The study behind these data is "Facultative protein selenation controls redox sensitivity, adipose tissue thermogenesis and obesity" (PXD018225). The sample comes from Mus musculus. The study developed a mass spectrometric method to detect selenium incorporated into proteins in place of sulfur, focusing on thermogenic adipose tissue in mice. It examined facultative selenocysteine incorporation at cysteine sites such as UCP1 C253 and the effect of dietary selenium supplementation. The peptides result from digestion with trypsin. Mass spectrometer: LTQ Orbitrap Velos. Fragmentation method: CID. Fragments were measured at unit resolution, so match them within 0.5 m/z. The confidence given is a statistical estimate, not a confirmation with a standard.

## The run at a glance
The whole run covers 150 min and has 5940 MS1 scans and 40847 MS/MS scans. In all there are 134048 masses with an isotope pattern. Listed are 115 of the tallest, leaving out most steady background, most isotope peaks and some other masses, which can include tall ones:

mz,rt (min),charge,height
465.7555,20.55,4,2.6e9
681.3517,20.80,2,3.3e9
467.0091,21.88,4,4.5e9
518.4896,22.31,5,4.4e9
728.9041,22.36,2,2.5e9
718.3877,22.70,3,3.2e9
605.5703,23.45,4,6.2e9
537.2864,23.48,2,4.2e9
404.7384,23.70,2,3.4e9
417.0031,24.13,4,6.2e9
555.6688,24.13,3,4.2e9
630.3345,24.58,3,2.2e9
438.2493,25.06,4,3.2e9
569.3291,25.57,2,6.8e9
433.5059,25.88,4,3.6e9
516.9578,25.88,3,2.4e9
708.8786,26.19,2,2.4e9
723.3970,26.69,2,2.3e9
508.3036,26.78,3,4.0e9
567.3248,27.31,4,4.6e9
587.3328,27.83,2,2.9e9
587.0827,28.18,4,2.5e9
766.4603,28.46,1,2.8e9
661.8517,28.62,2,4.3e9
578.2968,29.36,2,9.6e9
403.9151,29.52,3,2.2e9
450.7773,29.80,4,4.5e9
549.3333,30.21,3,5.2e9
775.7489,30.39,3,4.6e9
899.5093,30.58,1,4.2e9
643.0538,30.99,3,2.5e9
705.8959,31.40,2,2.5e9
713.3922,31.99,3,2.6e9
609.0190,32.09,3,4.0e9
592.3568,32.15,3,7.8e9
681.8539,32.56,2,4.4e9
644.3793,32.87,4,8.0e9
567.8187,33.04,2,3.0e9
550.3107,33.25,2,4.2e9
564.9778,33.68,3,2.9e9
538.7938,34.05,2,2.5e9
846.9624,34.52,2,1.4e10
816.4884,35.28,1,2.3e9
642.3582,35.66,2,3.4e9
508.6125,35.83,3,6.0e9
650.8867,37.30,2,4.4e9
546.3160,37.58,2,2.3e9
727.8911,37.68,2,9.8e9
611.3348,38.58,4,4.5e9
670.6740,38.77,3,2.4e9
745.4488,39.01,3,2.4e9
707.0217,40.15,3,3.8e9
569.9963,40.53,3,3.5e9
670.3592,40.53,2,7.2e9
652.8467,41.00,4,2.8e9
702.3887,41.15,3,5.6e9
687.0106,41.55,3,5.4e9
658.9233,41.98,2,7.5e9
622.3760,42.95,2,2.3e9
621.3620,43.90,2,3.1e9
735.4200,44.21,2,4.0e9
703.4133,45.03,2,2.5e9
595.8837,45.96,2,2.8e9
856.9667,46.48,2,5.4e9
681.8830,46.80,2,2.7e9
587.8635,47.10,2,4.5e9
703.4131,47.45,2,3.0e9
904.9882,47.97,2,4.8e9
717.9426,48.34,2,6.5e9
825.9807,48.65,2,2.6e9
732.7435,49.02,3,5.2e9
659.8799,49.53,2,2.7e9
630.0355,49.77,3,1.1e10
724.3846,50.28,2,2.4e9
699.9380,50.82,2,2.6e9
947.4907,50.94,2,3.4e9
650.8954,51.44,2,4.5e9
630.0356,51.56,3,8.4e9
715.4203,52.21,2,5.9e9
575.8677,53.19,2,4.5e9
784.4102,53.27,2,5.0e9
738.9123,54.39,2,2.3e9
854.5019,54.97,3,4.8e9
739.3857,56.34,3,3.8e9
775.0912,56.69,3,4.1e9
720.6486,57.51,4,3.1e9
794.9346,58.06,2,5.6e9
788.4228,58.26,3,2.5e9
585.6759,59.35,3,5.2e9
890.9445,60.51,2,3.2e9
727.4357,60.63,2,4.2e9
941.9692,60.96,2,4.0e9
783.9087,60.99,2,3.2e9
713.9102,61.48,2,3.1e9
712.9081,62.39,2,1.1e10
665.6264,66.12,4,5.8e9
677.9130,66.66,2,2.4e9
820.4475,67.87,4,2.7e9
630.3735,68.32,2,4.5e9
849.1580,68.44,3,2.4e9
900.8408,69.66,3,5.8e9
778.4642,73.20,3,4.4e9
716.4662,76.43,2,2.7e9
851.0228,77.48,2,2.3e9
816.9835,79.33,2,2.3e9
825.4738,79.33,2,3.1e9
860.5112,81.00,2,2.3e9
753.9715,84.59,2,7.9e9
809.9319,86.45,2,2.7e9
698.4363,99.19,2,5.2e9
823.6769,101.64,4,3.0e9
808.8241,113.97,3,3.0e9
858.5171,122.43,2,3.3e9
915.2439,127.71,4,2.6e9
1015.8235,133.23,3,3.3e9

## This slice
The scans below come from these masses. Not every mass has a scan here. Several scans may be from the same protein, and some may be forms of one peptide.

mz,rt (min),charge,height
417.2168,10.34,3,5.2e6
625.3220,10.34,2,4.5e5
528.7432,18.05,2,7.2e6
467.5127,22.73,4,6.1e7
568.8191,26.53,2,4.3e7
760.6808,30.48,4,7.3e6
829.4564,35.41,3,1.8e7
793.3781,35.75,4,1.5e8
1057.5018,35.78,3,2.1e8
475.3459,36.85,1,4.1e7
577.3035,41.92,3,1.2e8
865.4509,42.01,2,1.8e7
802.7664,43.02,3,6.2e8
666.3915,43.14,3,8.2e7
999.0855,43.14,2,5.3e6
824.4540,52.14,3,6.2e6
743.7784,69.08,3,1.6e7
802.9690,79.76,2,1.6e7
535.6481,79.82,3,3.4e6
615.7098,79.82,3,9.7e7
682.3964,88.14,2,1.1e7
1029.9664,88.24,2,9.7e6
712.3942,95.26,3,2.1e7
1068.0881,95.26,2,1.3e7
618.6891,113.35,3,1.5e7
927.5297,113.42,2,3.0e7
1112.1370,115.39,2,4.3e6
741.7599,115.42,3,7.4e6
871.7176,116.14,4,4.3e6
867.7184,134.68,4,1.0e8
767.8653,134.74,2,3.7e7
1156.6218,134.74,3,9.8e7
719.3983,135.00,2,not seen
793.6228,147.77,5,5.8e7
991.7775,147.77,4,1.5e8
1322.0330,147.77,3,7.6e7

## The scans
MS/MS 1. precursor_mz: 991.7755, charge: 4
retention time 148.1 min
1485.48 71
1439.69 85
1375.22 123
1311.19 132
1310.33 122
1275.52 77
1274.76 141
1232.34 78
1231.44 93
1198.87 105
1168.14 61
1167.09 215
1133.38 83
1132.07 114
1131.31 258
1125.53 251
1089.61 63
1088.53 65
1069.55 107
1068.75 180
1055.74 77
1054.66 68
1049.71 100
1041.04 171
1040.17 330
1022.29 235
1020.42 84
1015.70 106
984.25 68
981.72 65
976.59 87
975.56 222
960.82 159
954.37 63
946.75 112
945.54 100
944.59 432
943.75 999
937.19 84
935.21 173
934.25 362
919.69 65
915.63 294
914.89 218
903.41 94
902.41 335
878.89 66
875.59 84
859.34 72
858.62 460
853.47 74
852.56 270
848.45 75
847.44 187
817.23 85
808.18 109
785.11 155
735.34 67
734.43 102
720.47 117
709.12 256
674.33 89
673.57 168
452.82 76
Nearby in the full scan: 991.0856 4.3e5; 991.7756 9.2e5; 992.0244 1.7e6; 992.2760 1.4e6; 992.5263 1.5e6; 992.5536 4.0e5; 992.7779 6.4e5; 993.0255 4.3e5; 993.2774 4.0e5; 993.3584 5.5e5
Peptide matches:
* [TMT6plex]-FQSAAIGALQEASEAYLVGLFEDTNLC[Nethylmaleimide]AIHAK[TMT6plex] | very high, 99%
Protein: Histone H3.3 (H3-3a, P84244) (or a close relative)
Fragment assignments: 1439.69 [y10], 720.47 [y10++], 785.11 [y11++], 858.62 [y12++], 943.75 [y14++], 1049.71 [y16++], 1131.31 [y17++], 1167.09 [y18++], 1231.44 [y19++], 1274.76 [y20++], 1310.33 [y21++], 734.43 [b5], 847.44 [b6], 452.82 [b7++], 975.56 [b8], 1088.53 [b9], 934.25 [b16++], 1068.75 [b19++], 1198.87 [b21++], 981.72 [b17-H2O++], 1040.17 [b18++ or y26+++], 848.45 [b6 isotope], 976.59 [b8 isotope]

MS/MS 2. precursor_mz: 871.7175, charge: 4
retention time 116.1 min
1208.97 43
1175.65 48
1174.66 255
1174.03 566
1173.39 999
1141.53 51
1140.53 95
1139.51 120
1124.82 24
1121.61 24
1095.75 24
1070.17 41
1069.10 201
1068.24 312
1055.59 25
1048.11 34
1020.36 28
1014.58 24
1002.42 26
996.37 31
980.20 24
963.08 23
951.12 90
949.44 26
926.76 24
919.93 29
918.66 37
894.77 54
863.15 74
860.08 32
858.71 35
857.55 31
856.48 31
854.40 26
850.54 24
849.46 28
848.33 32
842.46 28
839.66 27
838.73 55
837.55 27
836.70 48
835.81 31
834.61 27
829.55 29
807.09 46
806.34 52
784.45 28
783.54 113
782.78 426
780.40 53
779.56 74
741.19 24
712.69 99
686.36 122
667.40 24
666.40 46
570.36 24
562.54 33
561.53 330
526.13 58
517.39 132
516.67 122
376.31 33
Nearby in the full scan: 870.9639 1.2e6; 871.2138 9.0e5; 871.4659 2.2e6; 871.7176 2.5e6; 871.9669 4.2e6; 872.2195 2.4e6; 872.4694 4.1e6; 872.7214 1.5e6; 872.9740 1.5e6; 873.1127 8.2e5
Peptide matches:
* [TMT6plex]-SYWLSTTAPLPM[Oxidation]MPVAEEEIK[TMT6plex]PYISR | low, 50%
* [TMT6plex]-SYWLSTTAPLPMM[Oxidation]PVAEEEIK[TMT6plex]PYISR | low, 40%
Positional isomers that this scan does not fully resolve.
Protein: Collagen alpha-2(IV) chain (Col4a2, P08122)
Fragment assignments for the leading candidate: 1068.24 [y16++], 712.69 [y16+++], 1173.39 [y18++], 666.40 [b3], 1139.51 [b8], 949.44 [b6-H2O], 782.78 [y18+++ or y11++], 667.40 [b3 isotope], 1140.53 [b8 isotope]

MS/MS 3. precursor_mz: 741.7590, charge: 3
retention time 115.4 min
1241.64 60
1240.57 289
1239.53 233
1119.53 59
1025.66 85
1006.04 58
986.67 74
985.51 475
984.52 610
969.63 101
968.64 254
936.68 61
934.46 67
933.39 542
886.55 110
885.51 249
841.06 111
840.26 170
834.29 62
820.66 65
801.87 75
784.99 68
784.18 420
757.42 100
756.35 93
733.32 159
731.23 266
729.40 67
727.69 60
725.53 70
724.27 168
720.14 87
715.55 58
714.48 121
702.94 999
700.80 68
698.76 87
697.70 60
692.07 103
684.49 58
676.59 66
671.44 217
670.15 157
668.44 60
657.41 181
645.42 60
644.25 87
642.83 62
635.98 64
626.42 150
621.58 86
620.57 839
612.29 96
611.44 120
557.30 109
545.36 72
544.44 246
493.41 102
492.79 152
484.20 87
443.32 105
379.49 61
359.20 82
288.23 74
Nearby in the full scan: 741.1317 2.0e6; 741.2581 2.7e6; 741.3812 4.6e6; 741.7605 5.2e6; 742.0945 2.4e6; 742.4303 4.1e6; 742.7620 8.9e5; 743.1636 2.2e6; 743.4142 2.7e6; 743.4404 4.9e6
Peptide matches:
* [TMT6plex]-DLVSLQVPEEQVLNAALR | very high, 99%
Protein: Protein phosphatase 1 regulatory subunit 35 (Ppp1r35, Q9D8C8)
Fragment assignments: 288.23 [y2], 359.20 [y3], 657.41 [y6], 756.35 [y7], 1239.53 [y11], 620.57 [y11++], 557.30 [b3], 644.25 [b4], 757.42 [b5], 885.51 [b6], 984.52 [b7], 492.79 [b7++], 784.18 [b12++], 933.39 [b15++], 968.64 [b16++], 611.44 [y11-H2O++], 626.42 [b4-H2O], 729.40 [a5], 670.15 [y12++ or b10++], 886.55 [b6 isotope], 985.51 [b7 isotope]

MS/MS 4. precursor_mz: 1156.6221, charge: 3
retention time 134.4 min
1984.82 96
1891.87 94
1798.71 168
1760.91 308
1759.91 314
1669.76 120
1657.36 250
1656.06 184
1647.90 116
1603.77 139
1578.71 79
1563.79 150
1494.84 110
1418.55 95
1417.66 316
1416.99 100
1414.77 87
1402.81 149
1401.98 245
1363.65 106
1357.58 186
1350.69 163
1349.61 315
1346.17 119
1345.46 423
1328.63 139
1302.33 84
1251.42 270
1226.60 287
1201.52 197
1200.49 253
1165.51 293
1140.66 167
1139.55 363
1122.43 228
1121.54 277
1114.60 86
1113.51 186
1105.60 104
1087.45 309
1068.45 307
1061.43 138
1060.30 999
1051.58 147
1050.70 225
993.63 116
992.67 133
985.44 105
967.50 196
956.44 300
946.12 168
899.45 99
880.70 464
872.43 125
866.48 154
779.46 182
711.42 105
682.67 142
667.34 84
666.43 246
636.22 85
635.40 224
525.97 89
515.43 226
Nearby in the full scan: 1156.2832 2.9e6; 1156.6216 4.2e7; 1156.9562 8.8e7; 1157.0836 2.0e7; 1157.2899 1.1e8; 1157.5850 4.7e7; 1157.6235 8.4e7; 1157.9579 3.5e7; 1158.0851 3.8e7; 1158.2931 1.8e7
Peptide matches:
* [TMT6plex]-SYWLSTTAPLPMMPVAEEEIK[TMT6plex]PYISR | very high, 99%
Protein: Collagen alpha-2(IV) chain (Col4a2, P08122)
Fragment assignments: 635.40 [y5], 992.67 [y6], 1105.60 [y7], 1363.65 [y9], 682.67 [y9++], 1563.79 [y11], 1759.91 [y13], 880.70 [y13++], 946.12 [y14++], 1060.30 [y16++], 1165.51 [y18++], 1200.49 [y19++], 1251.42 [y20++], 1345.46 [y22++], 1401.98 [y23++], 1494.84 [y24++], 666.43 [b3], 779.46 [b4], 866.48 [b5], 967.50 [b6], 1068.45 [b7], 1139.55 [b8], 1349.61 [b10], 1417.66 [b21++], 1603.77 [b24++], 1121.54 [b8-H2O], 636.22 [y5 isotope], 667.34 [b3 isotope], 1122.43 [b8-H2O isotope], 1140.66 [b8 isotope], 1350.69 [b10 isotope], 1760.91 [y13 isotope]

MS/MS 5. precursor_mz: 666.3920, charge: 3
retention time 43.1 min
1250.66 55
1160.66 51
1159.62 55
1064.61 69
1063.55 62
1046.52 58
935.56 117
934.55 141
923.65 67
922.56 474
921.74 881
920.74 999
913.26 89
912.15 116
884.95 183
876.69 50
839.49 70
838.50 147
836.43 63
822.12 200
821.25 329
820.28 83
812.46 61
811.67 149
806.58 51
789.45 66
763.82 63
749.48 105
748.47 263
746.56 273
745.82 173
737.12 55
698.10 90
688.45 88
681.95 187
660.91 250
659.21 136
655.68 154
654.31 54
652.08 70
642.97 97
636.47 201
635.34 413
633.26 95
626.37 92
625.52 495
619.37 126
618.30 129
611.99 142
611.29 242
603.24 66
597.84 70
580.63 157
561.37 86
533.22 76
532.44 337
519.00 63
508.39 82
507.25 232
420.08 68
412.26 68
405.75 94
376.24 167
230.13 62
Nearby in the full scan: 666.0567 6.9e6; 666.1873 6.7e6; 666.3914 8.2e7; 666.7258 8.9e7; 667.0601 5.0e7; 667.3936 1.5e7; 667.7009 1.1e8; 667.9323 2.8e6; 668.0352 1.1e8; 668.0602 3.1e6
Peptide matches:
* [TMT6plex]-QNRPIPQWIQMK[TMT6plex] | very high, 99%
Protein: Large ribosomal subunit protein eL39-like (Rpl39l, Q9CQD0)
Fragment assignments: 376.24 [y1], 507.25 [y2], 635.34 [y3], 748.47 [y4], 934.55 [y5], 1159.62 [y7], 580.63 [y7++], 820.28 [y11++], 838.50 [b5], 1063.55 [b7], 532.44 [b7++], 625.52 [b8++], 681.95 [b9++], 745.82 [b10++], 811.67 [b11++], 618.30 [y3-NH3], 611.29 [b3-NH3], 508.39 [y2 isotope], 636.47 [y3 isotope], 749.48 [y4 isotope], 839.49 [b5 isotope]

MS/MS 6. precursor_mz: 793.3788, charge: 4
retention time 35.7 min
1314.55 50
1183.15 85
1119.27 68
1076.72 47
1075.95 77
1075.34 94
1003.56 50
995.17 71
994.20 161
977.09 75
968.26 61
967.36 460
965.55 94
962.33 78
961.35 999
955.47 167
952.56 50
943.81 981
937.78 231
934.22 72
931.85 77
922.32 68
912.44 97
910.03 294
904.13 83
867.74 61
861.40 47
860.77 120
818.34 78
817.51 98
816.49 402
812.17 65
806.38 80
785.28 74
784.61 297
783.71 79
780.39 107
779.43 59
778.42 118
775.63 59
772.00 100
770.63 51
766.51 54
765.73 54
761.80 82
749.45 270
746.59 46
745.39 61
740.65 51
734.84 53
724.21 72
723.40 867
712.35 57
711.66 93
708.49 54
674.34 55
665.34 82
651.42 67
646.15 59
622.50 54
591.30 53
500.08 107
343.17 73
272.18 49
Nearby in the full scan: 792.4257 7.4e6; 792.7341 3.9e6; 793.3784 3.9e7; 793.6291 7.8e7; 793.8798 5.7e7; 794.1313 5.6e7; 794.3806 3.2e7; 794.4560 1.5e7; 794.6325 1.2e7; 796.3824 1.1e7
Peptide matches:
* [TMT6plex]-GGYDGYRPSFSNTPNSGYSQSQFTAPR | very high, 99%
Protein: Caprin-1 (Caprin1, Q60865)
Fragment assignments: 272.18 [y2], 343.17 [y3], 591.30 [y5], 806.38 [y7], 770.63 [y14++], 622.50 [b4], 500.08 [b7++], 816.49 [b13++], 965.55 [b16++], 994.20 [b17++], 1075.34 [b18++], 1119.27 [b19++], 1183.15 [b20++], 1003.56 [y9-H2O], 912.44 [y17-H2O++], 761.80 [y14-NH3++ or y14-H2O++]

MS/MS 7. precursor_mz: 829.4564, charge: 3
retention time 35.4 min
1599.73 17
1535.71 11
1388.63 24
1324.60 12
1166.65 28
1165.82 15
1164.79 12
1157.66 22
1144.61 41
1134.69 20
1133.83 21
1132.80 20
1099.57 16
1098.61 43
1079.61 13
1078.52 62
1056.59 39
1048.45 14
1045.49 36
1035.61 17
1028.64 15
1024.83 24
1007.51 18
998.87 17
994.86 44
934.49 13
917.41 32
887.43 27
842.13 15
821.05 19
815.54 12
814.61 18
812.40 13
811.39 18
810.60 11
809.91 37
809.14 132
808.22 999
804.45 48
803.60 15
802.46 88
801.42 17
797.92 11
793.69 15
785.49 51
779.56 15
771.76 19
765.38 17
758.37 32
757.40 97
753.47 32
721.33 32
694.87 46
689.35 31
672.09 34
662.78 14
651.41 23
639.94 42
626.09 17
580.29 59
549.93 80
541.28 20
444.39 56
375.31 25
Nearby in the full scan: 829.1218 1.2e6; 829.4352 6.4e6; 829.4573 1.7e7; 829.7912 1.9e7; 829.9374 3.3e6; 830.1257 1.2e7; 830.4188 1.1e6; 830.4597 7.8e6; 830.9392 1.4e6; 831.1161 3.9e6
Peptide matches:
* [TMT6plex]-GNK[TMT6plex]EPNPM[Oxidation]VQLSVQDVTR | very high, 99%
Protein: Extended synaptotagmin-1 (Esyt1, Q3U7R1)
Fragment assignments: 375.31 [y3], 804.45 [y7], 917.41 [y8], 1045.49 [y9], 1144.61 [y10], 1388.63 [y12], 694.87 [y12++], 1599.73 [y14], 887.43 [b4], 444.39 [b4++], 1098.61 [b6], 549.93 [b6++], 721.33 [b9++], 785.49 [b10++], 1056.59 [b15++], 1099.57 [b6 isotope]

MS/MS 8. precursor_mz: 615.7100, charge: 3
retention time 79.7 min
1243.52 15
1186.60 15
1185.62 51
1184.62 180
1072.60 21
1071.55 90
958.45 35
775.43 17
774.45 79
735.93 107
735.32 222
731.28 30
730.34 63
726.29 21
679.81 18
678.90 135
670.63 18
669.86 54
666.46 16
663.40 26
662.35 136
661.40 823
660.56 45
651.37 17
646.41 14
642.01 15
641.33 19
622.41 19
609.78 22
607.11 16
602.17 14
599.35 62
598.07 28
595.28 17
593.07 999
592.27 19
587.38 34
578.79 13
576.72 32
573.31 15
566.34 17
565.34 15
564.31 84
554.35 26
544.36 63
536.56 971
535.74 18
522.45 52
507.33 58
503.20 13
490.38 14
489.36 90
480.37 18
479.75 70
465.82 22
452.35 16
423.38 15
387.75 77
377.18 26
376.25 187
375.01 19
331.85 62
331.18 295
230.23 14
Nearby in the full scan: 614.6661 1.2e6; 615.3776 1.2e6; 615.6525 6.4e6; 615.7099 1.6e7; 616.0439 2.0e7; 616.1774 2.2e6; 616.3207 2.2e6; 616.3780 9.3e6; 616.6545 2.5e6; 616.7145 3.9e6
Peptide matches:
* [TMT6plex]-GPP[Oxidation]GPPPLILPGMK[TMT6plex] | moderate, 70%
Protein: Collagen alpha-2(IV) chain (Col4a2, P08122), if the peptide is right
Fragment assignments: 376.25 [y1], 507.33 [y2], 564.31 [y3], 661.40 [y4], 331.18 [y4++], 774.45 [y5], 387.75 [y5++], 598.07 [y9++], 554.35 [b4], 958.45 [b8], 479.75 [b8++], 1071.55 [b9], 536.56 [b9++], 1184.62 [b10], 593.07 [b10++], 669.86 [b12++], 735.32 [b13++], 489.36 [y2-H2O], 730.34 [b6-H2O], 726.29 [b13-H2O++], 609.78 [parent-H2O+++], 377.18 [y1 isotope], 490.38 [y2-H2O isotope], 565.34 [y3 isotope], 662.35 [y4 isotope], 731.28 [b6-H2O isotope], 775.43 [y5 isotope], 1072.60 [b9 isotope], 1185.62 [b10 isotope]

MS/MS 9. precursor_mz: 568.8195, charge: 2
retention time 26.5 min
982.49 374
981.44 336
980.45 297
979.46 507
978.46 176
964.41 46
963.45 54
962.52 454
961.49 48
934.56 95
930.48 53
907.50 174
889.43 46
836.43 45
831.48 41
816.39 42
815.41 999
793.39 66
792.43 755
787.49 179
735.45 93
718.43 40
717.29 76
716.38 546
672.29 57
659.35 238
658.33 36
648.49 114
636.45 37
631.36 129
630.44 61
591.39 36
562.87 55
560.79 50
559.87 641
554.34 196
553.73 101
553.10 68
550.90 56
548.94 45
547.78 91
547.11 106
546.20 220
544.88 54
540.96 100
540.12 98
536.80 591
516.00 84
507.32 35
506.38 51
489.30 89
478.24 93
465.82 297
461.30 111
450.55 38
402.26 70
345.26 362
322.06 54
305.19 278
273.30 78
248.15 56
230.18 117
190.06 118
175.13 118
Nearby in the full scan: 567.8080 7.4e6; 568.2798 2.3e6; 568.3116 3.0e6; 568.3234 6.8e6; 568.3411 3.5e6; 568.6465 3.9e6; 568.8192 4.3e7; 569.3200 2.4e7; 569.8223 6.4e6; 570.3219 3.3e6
Peptide matches:
* [TMT6plex]-DGSGIGVFR | very high, 99%
Protein: FAT atypical cadherin 1 (Fat1, A0A1L1SQU7)
Fragment assignments: 175.13 [y1], 322.06 [y2], 478.24 [y4], 591.39 [y5], 648.49 [y6], 735.45 [y7], 792.43 [y8], 345.26 [b1], 402.26 [b2], 489.30 [b3], 546.20 [b4], 659.35 [b5], 716.38 [b6], 815.41 [b7], 962.52 [b8], 305.19 [y2-NH3], 630.44 [y6-H2O], 461.30 [a3], 787.49 [a7], 934.56 [a8], 631.36 [y6-NH3 or a5], 559.87 [parent-H2O++], 547.11 [b4 isotope], 717.29 [b6 isotope], 793.39 [y8 isotope], 816.39 [b7 isotope], 963.45 [b8 isotope]

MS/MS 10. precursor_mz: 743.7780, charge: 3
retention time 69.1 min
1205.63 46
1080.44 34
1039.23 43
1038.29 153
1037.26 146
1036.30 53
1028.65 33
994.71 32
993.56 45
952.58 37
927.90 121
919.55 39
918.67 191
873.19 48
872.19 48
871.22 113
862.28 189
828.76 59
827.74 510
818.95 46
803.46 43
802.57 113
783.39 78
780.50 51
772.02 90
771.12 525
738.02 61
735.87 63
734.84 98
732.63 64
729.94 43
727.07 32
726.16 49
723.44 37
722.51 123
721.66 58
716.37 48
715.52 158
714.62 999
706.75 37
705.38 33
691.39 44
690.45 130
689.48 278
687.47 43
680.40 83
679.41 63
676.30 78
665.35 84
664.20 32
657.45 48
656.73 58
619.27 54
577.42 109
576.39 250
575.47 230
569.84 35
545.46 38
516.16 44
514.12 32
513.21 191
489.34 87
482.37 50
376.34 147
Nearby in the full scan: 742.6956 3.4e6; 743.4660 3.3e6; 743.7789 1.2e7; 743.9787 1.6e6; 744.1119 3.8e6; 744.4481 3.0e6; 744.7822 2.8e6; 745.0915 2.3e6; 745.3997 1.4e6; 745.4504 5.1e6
Peptide matches:
* [TMT6plex]-K[TMT6plex]FSAAGEYDILSIK[TMT6plex] | very high, 99%
Protein: FAT atypical cadherin 1 (Fat1, A0A1L1SQU7)
Fragment assignments: 376.34 [y1], 489.34 [y2], 576.39 [y3], 689.48 [y4], 802.57 [y5], 482.37 [b5++], 575.47 [b7++], 714.62 [b9++], 771.12 [b10++], 827.74 [b11++], 871.22 [b12++], 927.90 [b13++], 918.67 [b13-H2O++], 577.42 [y3 isotope], 690.45 [y4 isotope]

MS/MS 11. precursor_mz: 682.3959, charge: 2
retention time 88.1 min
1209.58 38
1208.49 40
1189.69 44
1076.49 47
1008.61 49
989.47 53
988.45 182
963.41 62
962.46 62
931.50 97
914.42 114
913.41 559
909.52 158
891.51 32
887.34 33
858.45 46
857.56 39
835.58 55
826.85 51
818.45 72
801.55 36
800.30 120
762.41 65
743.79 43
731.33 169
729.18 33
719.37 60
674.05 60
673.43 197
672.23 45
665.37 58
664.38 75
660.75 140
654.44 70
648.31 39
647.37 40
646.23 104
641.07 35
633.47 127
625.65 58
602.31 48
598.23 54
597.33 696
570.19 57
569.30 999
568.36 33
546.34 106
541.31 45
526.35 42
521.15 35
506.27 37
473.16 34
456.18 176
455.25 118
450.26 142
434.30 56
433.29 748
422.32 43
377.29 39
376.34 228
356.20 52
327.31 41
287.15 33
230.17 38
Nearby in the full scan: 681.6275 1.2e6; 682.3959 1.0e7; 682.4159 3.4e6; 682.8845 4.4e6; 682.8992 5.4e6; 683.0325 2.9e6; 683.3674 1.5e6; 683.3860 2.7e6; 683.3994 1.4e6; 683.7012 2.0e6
Peptide matches:
* [TMT6plex]-GWEERTK[TMT6plex] | moderate, 80%
Protein: Coiled-coil domain-containing protein 112 (Ccdc112, A0AUP1), if the peptide is right
Fragment assignments: 376.34 [y1], 633.47 [y3], 762.41 [y4], 891.51 [y5], 287.15 [b1], 473.16 [b2], 602.31 [b3], 731.33 [b4], 887.34 [b5], 988.45 [b6], 455.25 [b2-H2O], 456.18 [b2-NH3], 673.43 [parent-H2O++], 377.29 [y1 isotope], 989.47 [b6 isotope]

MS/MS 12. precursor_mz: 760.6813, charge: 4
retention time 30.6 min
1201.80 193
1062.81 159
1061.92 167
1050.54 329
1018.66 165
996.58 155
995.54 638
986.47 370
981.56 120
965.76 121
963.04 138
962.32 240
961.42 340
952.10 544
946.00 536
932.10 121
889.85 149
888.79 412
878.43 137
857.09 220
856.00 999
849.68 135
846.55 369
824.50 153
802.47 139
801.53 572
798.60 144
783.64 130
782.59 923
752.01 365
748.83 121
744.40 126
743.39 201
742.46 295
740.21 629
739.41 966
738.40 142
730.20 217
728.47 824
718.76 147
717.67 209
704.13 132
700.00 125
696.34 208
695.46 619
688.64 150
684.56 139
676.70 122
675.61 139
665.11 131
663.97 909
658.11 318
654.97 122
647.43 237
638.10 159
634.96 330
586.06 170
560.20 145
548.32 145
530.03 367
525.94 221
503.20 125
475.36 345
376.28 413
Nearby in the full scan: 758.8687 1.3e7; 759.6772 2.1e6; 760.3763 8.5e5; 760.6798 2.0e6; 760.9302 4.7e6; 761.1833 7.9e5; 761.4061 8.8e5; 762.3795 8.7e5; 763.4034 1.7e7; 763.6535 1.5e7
Peptide matches:
* [TMT6plex]-NSESK[TMT6plex]PK[TMT6plex]EPAFSPEEGYVK[TMT6plex] | very high, 99%
Protein: Echinoderm microtubule-associated protein-like 1 (Eml1, Q05BC3)
Fragment assignments: 376.28 [y1], 475.36 [y2], 695.46 [y4], 824.50 [y5], 1050.54 [y7], 525.94 [y7++], 1018.66 [y14++], 560.20 [b3], 730.20 [b7++], 878.43 [b10++], 952.10 [b11++], 995.54 [b12++], 739.41 [b14+++], 1201.80 [b16++], 801.53 [b16+++], 856.00 [b17+++], 888.79 [b18+++], 647.43 [b4 or y13+++], 782.59 [b15+++ or y12-H2O++], 696.34 [y4 isotope]

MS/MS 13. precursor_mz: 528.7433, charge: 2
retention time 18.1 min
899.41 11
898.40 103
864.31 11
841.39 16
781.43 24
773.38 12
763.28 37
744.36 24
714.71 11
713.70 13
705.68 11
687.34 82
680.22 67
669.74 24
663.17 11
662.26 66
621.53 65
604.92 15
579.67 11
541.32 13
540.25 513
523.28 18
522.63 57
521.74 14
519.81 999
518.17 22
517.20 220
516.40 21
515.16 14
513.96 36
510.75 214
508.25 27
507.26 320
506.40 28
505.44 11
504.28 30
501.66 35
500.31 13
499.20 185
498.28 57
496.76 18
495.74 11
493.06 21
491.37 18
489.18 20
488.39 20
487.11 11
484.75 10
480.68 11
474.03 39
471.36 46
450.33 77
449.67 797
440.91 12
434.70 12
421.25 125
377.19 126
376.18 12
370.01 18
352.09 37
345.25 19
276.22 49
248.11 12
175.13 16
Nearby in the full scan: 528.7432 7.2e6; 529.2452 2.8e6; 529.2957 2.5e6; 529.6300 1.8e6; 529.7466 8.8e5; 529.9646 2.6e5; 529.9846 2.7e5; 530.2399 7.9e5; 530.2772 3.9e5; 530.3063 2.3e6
Peptide matches: no peptide assigned

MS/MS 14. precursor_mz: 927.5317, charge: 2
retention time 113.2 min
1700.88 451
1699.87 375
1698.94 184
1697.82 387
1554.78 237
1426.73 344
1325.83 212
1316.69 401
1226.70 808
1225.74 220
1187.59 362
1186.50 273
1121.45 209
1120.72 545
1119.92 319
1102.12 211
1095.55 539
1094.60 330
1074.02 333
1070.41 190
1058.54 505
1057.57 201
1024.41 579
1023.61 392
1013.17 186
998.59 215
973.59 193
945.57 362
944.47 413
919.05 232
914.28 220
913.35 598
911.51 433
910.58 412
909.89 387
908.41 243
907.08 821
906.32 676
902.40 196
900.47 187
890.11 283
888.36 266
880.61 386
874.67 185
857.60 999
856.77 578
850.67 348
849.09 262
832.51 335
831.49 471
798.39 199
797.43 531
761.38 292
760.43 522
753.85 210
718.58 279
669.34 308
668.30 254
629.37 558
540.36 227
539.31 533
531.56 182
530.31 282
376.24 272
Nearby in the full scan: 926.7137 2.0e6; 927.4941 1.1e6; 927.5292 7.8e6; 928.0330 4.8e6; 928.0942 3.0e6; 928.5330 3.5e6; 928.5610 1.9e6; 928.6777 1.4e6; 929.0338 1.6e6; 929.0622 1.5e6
Peptide matches:
* [TMT6plex]-AQTVMALLEEYK[TMT6plex] | very high, 99%
Protein: Interferon-induced very large GTPase 1 (Gvin1, Q80SU7)
Fragment assignments: 376.24 [y1], 539.31 [y2], 668.30 [y3], 797.43 [y4], 910.58 [y5], 1023.61 [y6], 1094.60 [y7], 1225.74 [y8], 530.31 [b3], 629.37 [b4], 760.43 [b5], 831.49 [b6], 944.47 [b7], 1057.57 [b8], 540.36 [y2 isotope], 761.38 [b5 isotope], 798.39 [y4 isotope]

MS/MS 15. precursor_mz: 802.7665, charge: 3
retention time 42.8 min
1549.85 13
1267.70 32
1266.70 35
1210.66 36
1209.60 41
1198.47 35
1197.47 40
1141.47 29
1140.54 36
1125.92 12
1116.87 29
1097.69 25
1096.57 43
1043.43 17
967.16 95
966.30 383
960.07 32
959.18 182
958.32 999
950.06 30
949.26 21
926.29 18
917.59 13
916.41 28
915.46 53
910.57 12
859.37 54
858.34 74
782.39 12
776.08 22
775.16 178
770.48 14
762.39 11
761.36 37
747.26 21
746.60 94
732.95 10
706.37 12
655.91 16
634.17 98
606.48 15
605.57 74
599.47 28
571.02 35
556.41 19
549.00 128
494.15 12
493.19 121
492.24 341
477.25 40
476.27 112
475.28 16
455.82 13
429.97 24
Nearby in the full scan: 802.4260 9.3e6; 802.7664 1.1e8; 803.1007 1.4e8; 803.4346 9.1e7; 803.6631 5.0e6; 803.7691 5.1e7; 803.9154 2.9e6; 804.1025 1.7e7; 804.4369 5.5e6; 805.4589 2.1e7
Peptide matches:
* [TMT6plex]-RGLP[Oxidation]GALGEIGPQGPPGDP[Oxidation]GFR | moderate, 65%
* [TMT6plex]-RGLP[Oxidation]GALGEIGPQGPP[Oxidation]GDPGFR | very low, 10%
Positional isomers that this scan does not fully resolve.
Protein: Collagen alpha-2(IV) chain (Col4a2, P08122), if the peptide is right
Fragment assignments for the leading candidate: 492.24 [y4], 761.36 [y7], 858.34 [y8], 915.46 [y9], 1043.43 [y10], 1140.54 [y11], 571.02 [y11++], 1197.47 [y12], 599.47 [y12++], 910.57 [b7], 1096.57 [b9], 549.00 [b9++], 1209.60 [b10], 1266.70 [b11], 634.17 [b11++], 746.60 [b13++], 775.16 [b14++], 958.32 [b18++], 493.19 [y4 isotope], 762.39 [y7 isotope], 916.41 [y9 isotope], 1097.69 [b9 isotope], 1141.47 [y11 isotope], 1198.47 [y12 isotope], 1210.66 [b10 isotope], 1267.70 [b11 isotope]

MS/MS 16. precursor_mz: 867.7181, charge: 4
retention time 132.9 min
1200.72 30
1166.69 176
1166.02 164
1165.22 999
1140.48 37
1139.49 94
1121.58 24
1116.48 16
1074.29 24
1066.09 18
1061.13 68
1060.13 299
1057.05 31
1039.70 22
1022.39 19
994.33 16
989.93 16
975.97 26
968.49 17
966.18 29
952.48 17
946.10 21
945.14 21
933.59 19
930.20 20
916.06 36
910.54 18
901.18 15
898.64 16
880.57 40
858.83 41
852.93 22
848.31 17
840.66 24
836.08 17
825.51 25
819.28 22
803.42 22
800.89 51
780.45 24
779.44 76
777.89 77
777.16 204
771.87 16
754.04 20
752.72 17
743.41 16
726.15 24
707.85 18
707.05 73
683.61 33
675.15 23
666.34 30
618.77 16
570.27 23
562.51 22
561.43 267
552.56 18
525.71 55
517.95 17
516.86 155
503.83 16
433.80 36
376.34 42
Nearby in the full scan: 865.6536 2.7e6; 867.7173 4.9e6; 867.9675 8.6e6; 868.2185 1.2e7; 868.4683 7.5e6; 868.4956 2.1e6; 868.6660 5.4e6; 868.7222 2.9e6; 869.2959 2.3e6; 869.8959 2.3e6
Same neutral mass as scan 4, in a different charge state, but 2 min earlier. The peaks in common include scan 4's b3, b4, b8, y13++, y16++, y18++ and y19++.
Peptide matches:
* [TMT6plex]-SYWLSTTAPLPMMPVAEEEIK[TMT6plex]PYISR | high, 90%
Protein: Collagen alpha-2(IV) chain (Col4a2, P08122)
Fragment assignments: 880.57 [y13++], 1060.13 [y16++], 1165.22 [y18++], 777.16 [y18+++], 1200.72 [y19++], 666.34 [b3], 779.44 [b4], 1139.49 [b8], 1121.58 [b8-H2O], 780.45 [b4 isotope], 1140.48 [b8 isotope]

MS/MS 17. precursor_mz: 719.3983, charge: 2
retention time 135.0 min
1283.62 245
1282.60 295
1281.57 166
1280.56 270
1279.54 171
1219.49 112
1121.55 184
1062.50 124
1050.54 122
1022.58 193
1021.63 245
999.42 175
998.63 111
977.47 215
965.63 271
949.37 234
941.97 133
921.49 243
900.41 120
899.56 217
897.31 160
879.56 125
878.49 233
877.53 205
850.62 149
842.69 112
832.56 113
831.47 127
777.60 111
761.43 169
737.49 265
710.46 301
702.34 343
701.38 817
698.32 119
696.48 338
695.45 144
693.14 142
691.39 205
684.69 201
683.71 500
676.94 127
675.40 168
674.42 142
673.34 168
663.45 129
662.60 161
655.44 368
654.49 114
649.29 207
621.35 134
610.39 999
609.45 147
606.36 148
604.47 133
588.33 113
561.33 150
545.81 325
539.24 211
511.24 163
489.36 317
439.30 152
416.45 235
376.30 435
Peptide matches: no confident match

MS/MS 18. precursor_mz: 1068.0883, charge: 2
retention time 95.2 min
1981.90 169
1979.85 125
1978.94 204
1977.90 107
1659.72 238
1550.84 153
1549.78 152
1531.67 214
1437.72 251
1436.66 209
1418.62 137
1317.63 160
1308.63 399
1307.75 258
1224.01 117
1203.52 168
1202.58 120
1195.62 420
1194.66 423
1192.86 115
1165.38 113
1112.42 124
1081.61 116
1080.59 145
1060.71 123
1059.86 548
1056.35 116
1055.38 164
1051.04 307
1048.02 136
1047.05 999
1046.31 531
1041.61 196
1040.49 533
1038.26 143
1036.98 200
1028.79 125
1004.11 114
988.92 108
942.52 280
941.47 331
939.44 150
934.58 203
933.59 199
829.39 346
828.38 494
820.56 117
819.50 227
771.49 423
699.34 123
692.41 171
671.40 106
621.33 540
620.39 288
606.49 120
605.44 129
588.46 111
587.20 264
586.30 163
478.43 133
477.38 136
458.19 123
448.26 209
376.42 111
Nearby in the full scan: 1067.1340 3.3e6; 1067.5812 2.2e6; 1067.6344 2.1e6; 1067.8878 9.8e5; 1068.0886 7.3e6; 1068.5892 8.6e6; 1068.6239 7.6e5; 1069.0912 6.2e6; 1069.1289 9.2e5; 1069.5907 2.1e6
Peptide matches:
* [TMT6plex]-C[Nethylmaleimide]QLEINFNTLQTK[TMT6plex] | very high, 99%
Protein: Alpha-actinin-1 (Actn1, Q7TPR4) (or a close relative)
Fragment assignments: 376.42 [y1], 477.38 [y2], 605.44 [y3], 819.50 [y5], 933.59 [y6], 1080.59 [y7], 1194.66 [y8], 1307.75 [y9], 1436.66 [y10], 1549.78 [y11], 458.19 [b1], 586.30 [b2], 699.34 [b3], 828.38 [b4], 941.47 [b5], 1055.38 [b6], 1202.58 [b7], 671.40 [a3], 1059.86 [parent-NH3++], 820.56 [y5 isotope], 1056.35 [b6 isotope], 1081.61 [y7 isotope], 1550.84 [y11 isotope]

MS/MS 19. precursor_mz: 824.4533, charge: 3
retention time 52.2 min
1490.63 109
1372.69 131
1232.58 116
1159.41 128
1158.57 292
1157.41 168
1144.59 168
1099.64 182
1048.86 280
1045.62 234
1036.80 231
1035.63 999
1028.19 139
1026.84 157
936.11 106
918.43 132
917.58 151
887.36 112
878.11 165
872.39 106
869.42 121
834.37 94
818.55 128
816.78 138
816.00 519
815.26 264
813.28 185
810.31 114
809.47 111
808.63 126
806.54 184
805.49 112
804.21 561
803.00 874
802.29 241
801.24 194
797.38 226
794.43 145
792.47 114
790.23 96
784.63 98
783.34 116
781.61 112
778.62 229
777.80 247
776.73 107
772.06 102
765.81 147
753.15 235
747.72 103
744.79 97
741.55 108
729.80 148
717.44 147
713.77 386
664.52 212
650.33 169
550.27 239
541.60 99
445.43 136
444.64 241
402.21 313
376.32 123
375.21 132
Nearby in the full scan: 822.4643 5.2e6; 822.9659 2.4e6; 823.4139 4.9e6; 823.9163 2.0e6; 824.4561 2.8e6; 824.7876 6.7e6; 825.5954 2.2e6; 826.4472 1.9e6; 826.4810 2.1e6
Compared with scan 7, this peptide measures about 15.01 Da lighter. Shared peaks include scan 7's b6++, y3, y8, y9 and y10. Moved by the same mass, divided by the ion's charge: that scan's b9++ to 713.77, b10++ to 777.80.
Peptide matches:
* [TMT6plex]-GN[Deamidated]K[TMT6plex]EPNPMVQLSVQDVTR | high, 85%
* [TMT6plex]-GNK[TMT6plex]EPN[Deamidated]PMVQLSVQDVTR | very low, 10%
Positional isomers that this scan does not fully resolve.
Protein: Extended synaptotagmin-1 (Esyt1, Q3U7R1)
Fragment assignments for the leading candidate: 375.21 [y3], 717.44 [y6], 917.58 [y8], 1045.62 [y9], 1144.59 [y10], 1372.69 [y12], 792.47 [y14++], 1035.63 [y16++], 402.21 [b2], 1099.64 [b6], 550.27 [b6++], 664.52 [b8++], 713.77 [b9++], 777.80 [b10++], 834.37 [b11++], 878.11 [b12++], 741.55 [b3-H2O], 818.55 [parent-H2O+++]

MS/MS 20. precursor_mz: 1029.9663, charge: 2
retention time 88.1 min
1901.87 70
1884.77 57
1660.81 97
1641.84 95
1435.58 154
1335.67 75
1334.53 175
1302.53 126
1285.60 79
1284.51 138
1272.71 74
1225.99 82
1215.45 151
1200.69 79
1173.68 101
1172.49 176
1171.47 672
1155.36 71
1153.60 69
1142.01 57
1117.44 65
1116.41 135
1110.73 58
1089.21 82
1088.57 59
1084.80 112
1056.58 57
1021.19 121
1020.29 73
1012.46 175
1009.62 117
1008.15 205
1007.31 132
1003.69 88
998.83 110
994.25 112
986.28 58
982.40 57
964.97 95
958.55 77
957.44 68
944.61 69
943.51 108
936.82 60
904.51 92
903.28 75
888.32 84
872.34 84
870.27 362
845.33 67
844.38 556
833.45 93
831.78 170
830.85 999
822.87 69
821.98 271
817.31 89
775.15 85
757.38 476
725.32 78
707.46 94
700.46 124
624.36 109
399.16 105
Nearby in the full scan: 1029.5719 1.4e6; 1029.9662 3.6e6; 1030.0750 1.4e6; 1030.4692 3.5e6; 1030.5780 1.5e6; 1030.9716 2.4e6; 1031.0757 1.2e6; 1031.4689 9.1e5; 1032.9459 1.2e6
Peptide matches:
* C[Nethylmaleimide]GLPQTYC[Nethylmaleimide]VSGPNQWR | very high, 99%
Protein: Dysferlin (Dysf, Q9ESD7)
Fragment assignments: 700.46 [y5], 757.38 [y6], 844.38 [y7], 943.51 [y8], 1171.47 [y9], 1334.53 [y10], 1435.58 [y11], 1660.81 [y13], 830.85 [y13++], 399.16 [b3], 624.36 [b5], 725.32 [b6], 888.32 [b7], 1116.41 [b8], 1215.45 [b9], 1302.53 [b10], 1884.77 [b15], 1153.60 [y9-H2O], 821.98 [y13-H2O++], 870.27 [b7-H2O], 1284.51 [b10-H2O], 1088.57 [a8], 1021.19 [parent-H2O++], 845.33 [y7 isotope], 944.61 [y8 isotope], 1117.44 [b8 isotope], 1172.49 [y9 isotope], 1335.67 [y10 isotope]

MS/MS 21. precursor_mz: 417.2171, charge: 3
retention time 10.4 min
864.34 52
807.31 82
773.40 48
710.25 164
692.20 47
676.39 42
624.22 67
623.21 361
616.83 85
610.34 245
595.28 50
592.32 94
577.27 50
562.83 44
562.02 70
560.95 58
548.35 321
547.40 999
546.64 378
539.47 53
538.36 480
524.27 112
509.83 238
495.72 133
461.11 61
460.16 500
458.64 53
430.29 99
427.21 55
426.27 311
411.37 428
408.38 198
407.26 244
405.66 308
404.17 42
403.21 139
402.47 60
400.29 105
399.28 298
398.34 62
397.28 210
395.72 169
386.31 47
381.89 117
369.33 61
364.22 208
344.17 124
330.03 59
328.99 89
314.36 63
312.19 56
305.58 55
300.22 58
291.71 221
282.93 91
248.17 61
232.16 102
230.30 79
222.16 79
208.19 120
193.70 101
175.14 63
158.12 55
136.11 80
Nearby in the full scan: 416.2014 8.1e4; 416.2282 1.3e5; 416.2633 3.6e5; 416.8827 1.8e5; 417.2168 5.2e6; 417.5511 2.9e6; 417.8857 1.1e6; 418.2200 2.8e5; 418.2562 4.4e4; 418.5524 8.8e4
Peptide matches:
* [TMT6plex]-RGPSYC[Nethylmaleimide]GR | very high, 99%
Protein: Dysferlin (Dysf, Q9ESD7)
Fragment assignments: 175.14 [y1], 232.16 [y2], 460.16 [y3], 623.21 [y4], 312.19 [y4++], 710.25 [y5], 807.31 [y6], 864.34 [y7], 386.31 [b1], 193.70 [b1++], 314.36 [b4++], 509.83 [b6++], 538.36 [b7++], 158.12 [y1-NH3], 426.27 [b2-NH3], 773.40 [b5-NH3], 411.37 [parent-H2O+++], 136.11 [imm(Y)], 427.21 [b2-NH3 isotope], 461.11 [y3 isotope], 624.22 [y4 isotope]

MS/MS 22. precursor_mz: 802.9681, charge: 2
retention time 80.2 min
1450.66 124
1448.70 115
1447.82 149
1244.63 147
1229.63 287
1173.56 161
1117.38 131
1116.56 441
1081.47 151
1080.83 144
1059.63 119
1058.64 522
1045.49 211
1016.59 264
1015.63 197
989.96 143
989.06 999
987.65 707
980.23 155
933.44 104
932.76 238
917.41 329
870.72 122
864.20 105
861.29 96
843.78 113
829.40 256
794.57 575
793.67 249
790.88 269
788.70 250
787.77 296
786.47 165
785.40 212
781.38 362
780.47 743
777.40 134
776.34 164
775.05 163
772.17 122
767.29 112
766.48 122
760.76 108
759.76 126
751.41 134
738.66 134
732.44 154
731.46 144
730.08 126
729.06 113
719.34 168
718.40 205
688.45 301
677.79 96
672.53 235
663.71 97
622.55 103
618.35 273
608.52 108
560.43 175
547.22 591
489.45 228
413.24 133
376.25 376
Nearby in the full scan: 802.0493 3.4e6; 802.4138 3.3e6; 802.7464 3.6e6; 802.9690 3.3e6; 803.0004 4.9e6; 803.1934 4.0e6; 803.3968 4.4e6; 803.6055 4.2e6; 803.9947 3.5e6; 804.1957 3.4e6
Peptide matches:
* [TMT6plex]-MADAWIQAIK[TMT6plex] | very high, 99%
Protein: Alpha-1,6-mannosylglycoprotein 6-beta-N-acetylglucosaminyltransferase A (Mgat5, Q8R4G6)
Fragment assignments: 376.25 [y1], 489.45 [y2], 560.43 [y3], 688.45 [y4], 987.65 [y6], 1058.64 [y7], 1173.56 [y8], 1244.63 [y9], 547.22 [b3], 618.35 [b4], 917.41 [b6], 1045.49 [b7], 1116.56 [b8], 1229.63 [b9], 776.34 [a5], 1059.63 [y7 isotope], 1117.38 [b8 isotope]

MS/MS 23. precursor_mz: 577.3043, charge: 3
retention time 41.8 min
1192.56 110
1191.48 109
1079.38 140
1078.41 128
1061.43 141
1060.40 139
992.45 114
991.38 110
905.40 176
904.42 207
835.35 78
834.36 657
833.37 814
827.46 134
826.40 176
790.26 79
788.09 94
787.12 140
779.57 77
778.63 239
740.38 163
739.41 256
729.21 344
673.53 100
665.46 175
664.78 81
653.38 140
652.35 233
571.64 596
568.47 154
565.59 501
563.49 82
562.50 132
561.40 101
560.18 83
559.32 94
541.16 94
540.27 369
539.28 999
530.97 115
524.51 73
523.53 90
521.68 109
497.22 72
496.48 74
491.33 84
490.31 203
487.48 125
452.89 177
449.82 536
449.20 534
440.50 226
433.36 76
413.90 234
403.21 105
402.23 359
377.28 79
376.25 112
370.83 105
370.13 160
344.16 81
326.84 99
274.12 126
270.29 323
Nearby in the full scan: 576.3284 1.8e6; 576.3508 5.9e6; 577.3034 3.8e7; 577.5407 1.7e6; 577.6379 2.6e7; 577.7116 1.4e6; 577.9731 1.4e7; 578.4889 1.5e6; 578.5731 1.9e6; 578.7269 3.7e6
Peptide matches:
* [TMT6plex]-FIC[Nethylmaleimide]DASSLHQVR | very high, 99%
Protein: Translational activator of cytochrome c oxidase 1 (Taco1, Q8K0Z7)
Fragment assignments: 274.12 [y2], 402.23 [y3], 539.28 [y4], 270.29 [y4++], 652.35 [y5], 326.84 [y5++], 739.41 [y6], 370.13 [y6++], 826.40 [y7], 413.90 [y7++], 449.20 [y8++], 490.31 [b2], 833.37 [b4], 904.42 [b5], 991.38 [b6], 496.48 [b6++], 1078.41 [b7], 1191.48 [b8], 664.78 [b9++], 729.21 [b10++], 778.63 [b11++], 530.97 [b7-H2O++], 571.64 [parent-H2O+++], 403.21 [y3 isotope], 491.33 [b2 isotope], 540.27 [y4 isotope]

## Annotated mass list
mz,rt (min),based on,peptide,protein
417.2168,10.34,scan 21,[TMT6plex]-RGPSYC[Nethylmaleimide]GR,Dysf
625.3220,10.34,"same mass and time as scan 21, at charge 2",[TMT6plex]-RGPSYC[Nethylmaleimide]GR,Dysf
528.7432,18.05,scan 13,unlabelled,-
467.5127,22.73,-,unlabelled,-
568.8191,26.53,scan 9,[TMT6plex]-DGSGIGVFR,Fat1
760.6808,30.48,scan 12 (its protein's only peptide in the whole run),[TMT6plex]-NSESK[TMT6plex]PK[TMT6plex]EPAFSPEEGYVK[TMT6plex],Eml1 (rests on one peptide)
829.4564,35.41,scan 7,[TMT6plex]-GNK[TMT6plex]EPNPM[Oxidation]VQLSVQDVTR,Esyt1
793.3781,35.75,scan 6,[TMT6plex]-GGYDGYRPSFSNTPNSGYSQSQFTAPR,Caprin1
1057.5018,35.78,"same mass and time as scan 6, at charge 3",[TMT6plex]-GGYDGYRPSFSNTPNSGYSQSQFTAPR,Caprin1
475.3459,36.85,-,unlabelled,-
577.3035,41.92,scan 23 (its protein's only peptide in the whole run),[TMT6plex]-FIC[Nethylmaleimide]DASSLHQVR,Taco1 (rests on one peptide)
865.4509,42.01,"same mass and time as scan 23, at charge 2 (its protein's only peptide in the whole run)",[TMT6plex]-FIC[Nethylmaleimide]DASSLHQVR,Taco1 (rests on one peptide)
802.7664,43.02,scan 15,[TMT6plex]-RGLP[Oxidation]GALGEIGPQGPPGDP[Oxidation]GFR (uncertain),"Col4a2, if the peptide is right"
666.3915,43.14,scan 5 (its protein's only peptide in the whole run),[TMT6plex]-QNRPIPQWIQMK[TMT6plex],Rpl39l (rests on one peptide)
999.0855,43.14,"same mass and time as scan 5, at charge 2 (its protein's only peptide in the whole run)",[TMT6plex]-QNRPIPQWIQMK[TMT6plex],Rpl39l (rests on one peptide)
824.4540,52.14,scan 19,[TMT6plex]-GN[Deamidated]K[TMT6plex]EPNPMVQLSVQDVTR (site uncertain),Esyt1
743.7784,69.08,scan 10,[TMT6plex]-K[TMT6plex]FSAAGEYDILSIK[TMT6plex],Fat1
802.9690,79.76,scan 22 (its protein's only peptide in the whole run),[TMT6plex]-MADAWIQAIK[TMT6plex],Mgat5 (rests on one peptide)
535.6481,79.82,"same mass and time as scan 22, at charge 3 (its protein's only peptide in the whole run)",[TMT6plex]-MADAWIQAIK[TMT6plex],Mgat5 (rests on one peptide)
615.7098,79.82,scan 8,[TMT6plex]-GPP[Oxidation]GPPPLILPGMK[TMT6plex] (uncertain),"Col4a2, if the peptide is right"
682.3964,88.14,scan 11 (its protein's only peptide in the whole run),[TMT6plex]-GWEERTK[TMT6plex] (uncertain),"Ccdc112, if the peptide is right (rests on one peptide)"
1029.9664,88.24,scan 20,C[Nethylmaleimide]GLPQTYC[Nethylmaleimide]VSGPNQWR,Dysf
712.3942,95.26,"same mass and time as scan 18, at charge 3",[TMT6plex]-C[Nethylmaleimide]QLEINFNTLQTK[TMT6plex],Actn1 (or a close relative)
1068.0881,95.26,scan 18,[TMT6plex]-C[Nethylmaleimide]QLEINFNTLQTK[TMT6plex],Actn1 (or a close relative)
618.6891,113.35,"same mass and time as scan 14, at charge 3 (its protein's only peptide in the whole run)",[TMT6plex]-AQTVMALLEEYK[TMT6plex],Gvin1 (rests on one peptide)
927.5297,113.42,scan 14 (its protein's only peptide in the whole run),[TMT6plex]-AQTVMALLEEYK[TMT6plex],Gvin1 (rests on one peptide)
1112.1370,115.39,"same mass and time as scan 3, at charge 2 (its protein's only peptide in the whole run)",[TMT6plex]-DLVSLQVPEEQVLNAALR,Ppp1r35 (rests on one peptide)
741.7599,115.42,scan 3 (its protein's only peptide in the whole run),[TMT6plex]-DLVSLQVPEEQVLNAALR,Ppp1r35 (rests on one peptide)
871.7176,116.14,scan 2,[TMT6plex]-SYWLSTTAPLPM[Oxidation]MPVAEEEIK[TMT6plex]PYISR (site uncertain),Col4a2
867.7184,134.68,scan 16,[TMT6plex]-SYWLSTTAPLPMMPVAEEEIK[TMT6plex]PYISR,Col4a2
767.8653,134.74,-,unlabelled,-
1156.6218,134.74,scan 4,[TMT6plex]-SYWLSTTAPLPMMPVAEEEIK[TMT6plex]PYISR,Col4a2
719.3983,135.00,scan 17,unlabelled,-
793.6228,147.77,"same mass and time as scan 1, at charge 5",[TMT6plex]-FQSAAIGALQEASEAYLVGLFEDTNLC[Nethylmaleimide]AIHAK[TMT6plex],H3-3a (or a close relative)
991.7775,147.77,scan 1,[TMT6plex]-FQSAAIGALQEASEAYLVGLFEDTNLC[Nethylmaleimide]AIHAK[TMT6plex],H3-3a (or a close relative)
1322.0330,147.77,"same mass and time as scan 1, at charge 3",[TMT6plex]-FQSAAIGALQEASEAYLVGLFEDTNLC[Nethylmaleimide]AIHAK[TMT6plex],H3-3a (or a close relative)

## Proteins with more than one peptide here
- Scans 9 and 10: 2 peptides of FAT atypical cadherin 1 (Fat1, A0A1L1SQU7). These scans cover residues 1076-1084 and 1315-1328 of its 4645 residues.
- Scans 20 and 21: 2 peptides of Dysferlin (Dysf, Q9ESD7). These scans cover residues 829-836 and 1688-1703 of its 2090 residues.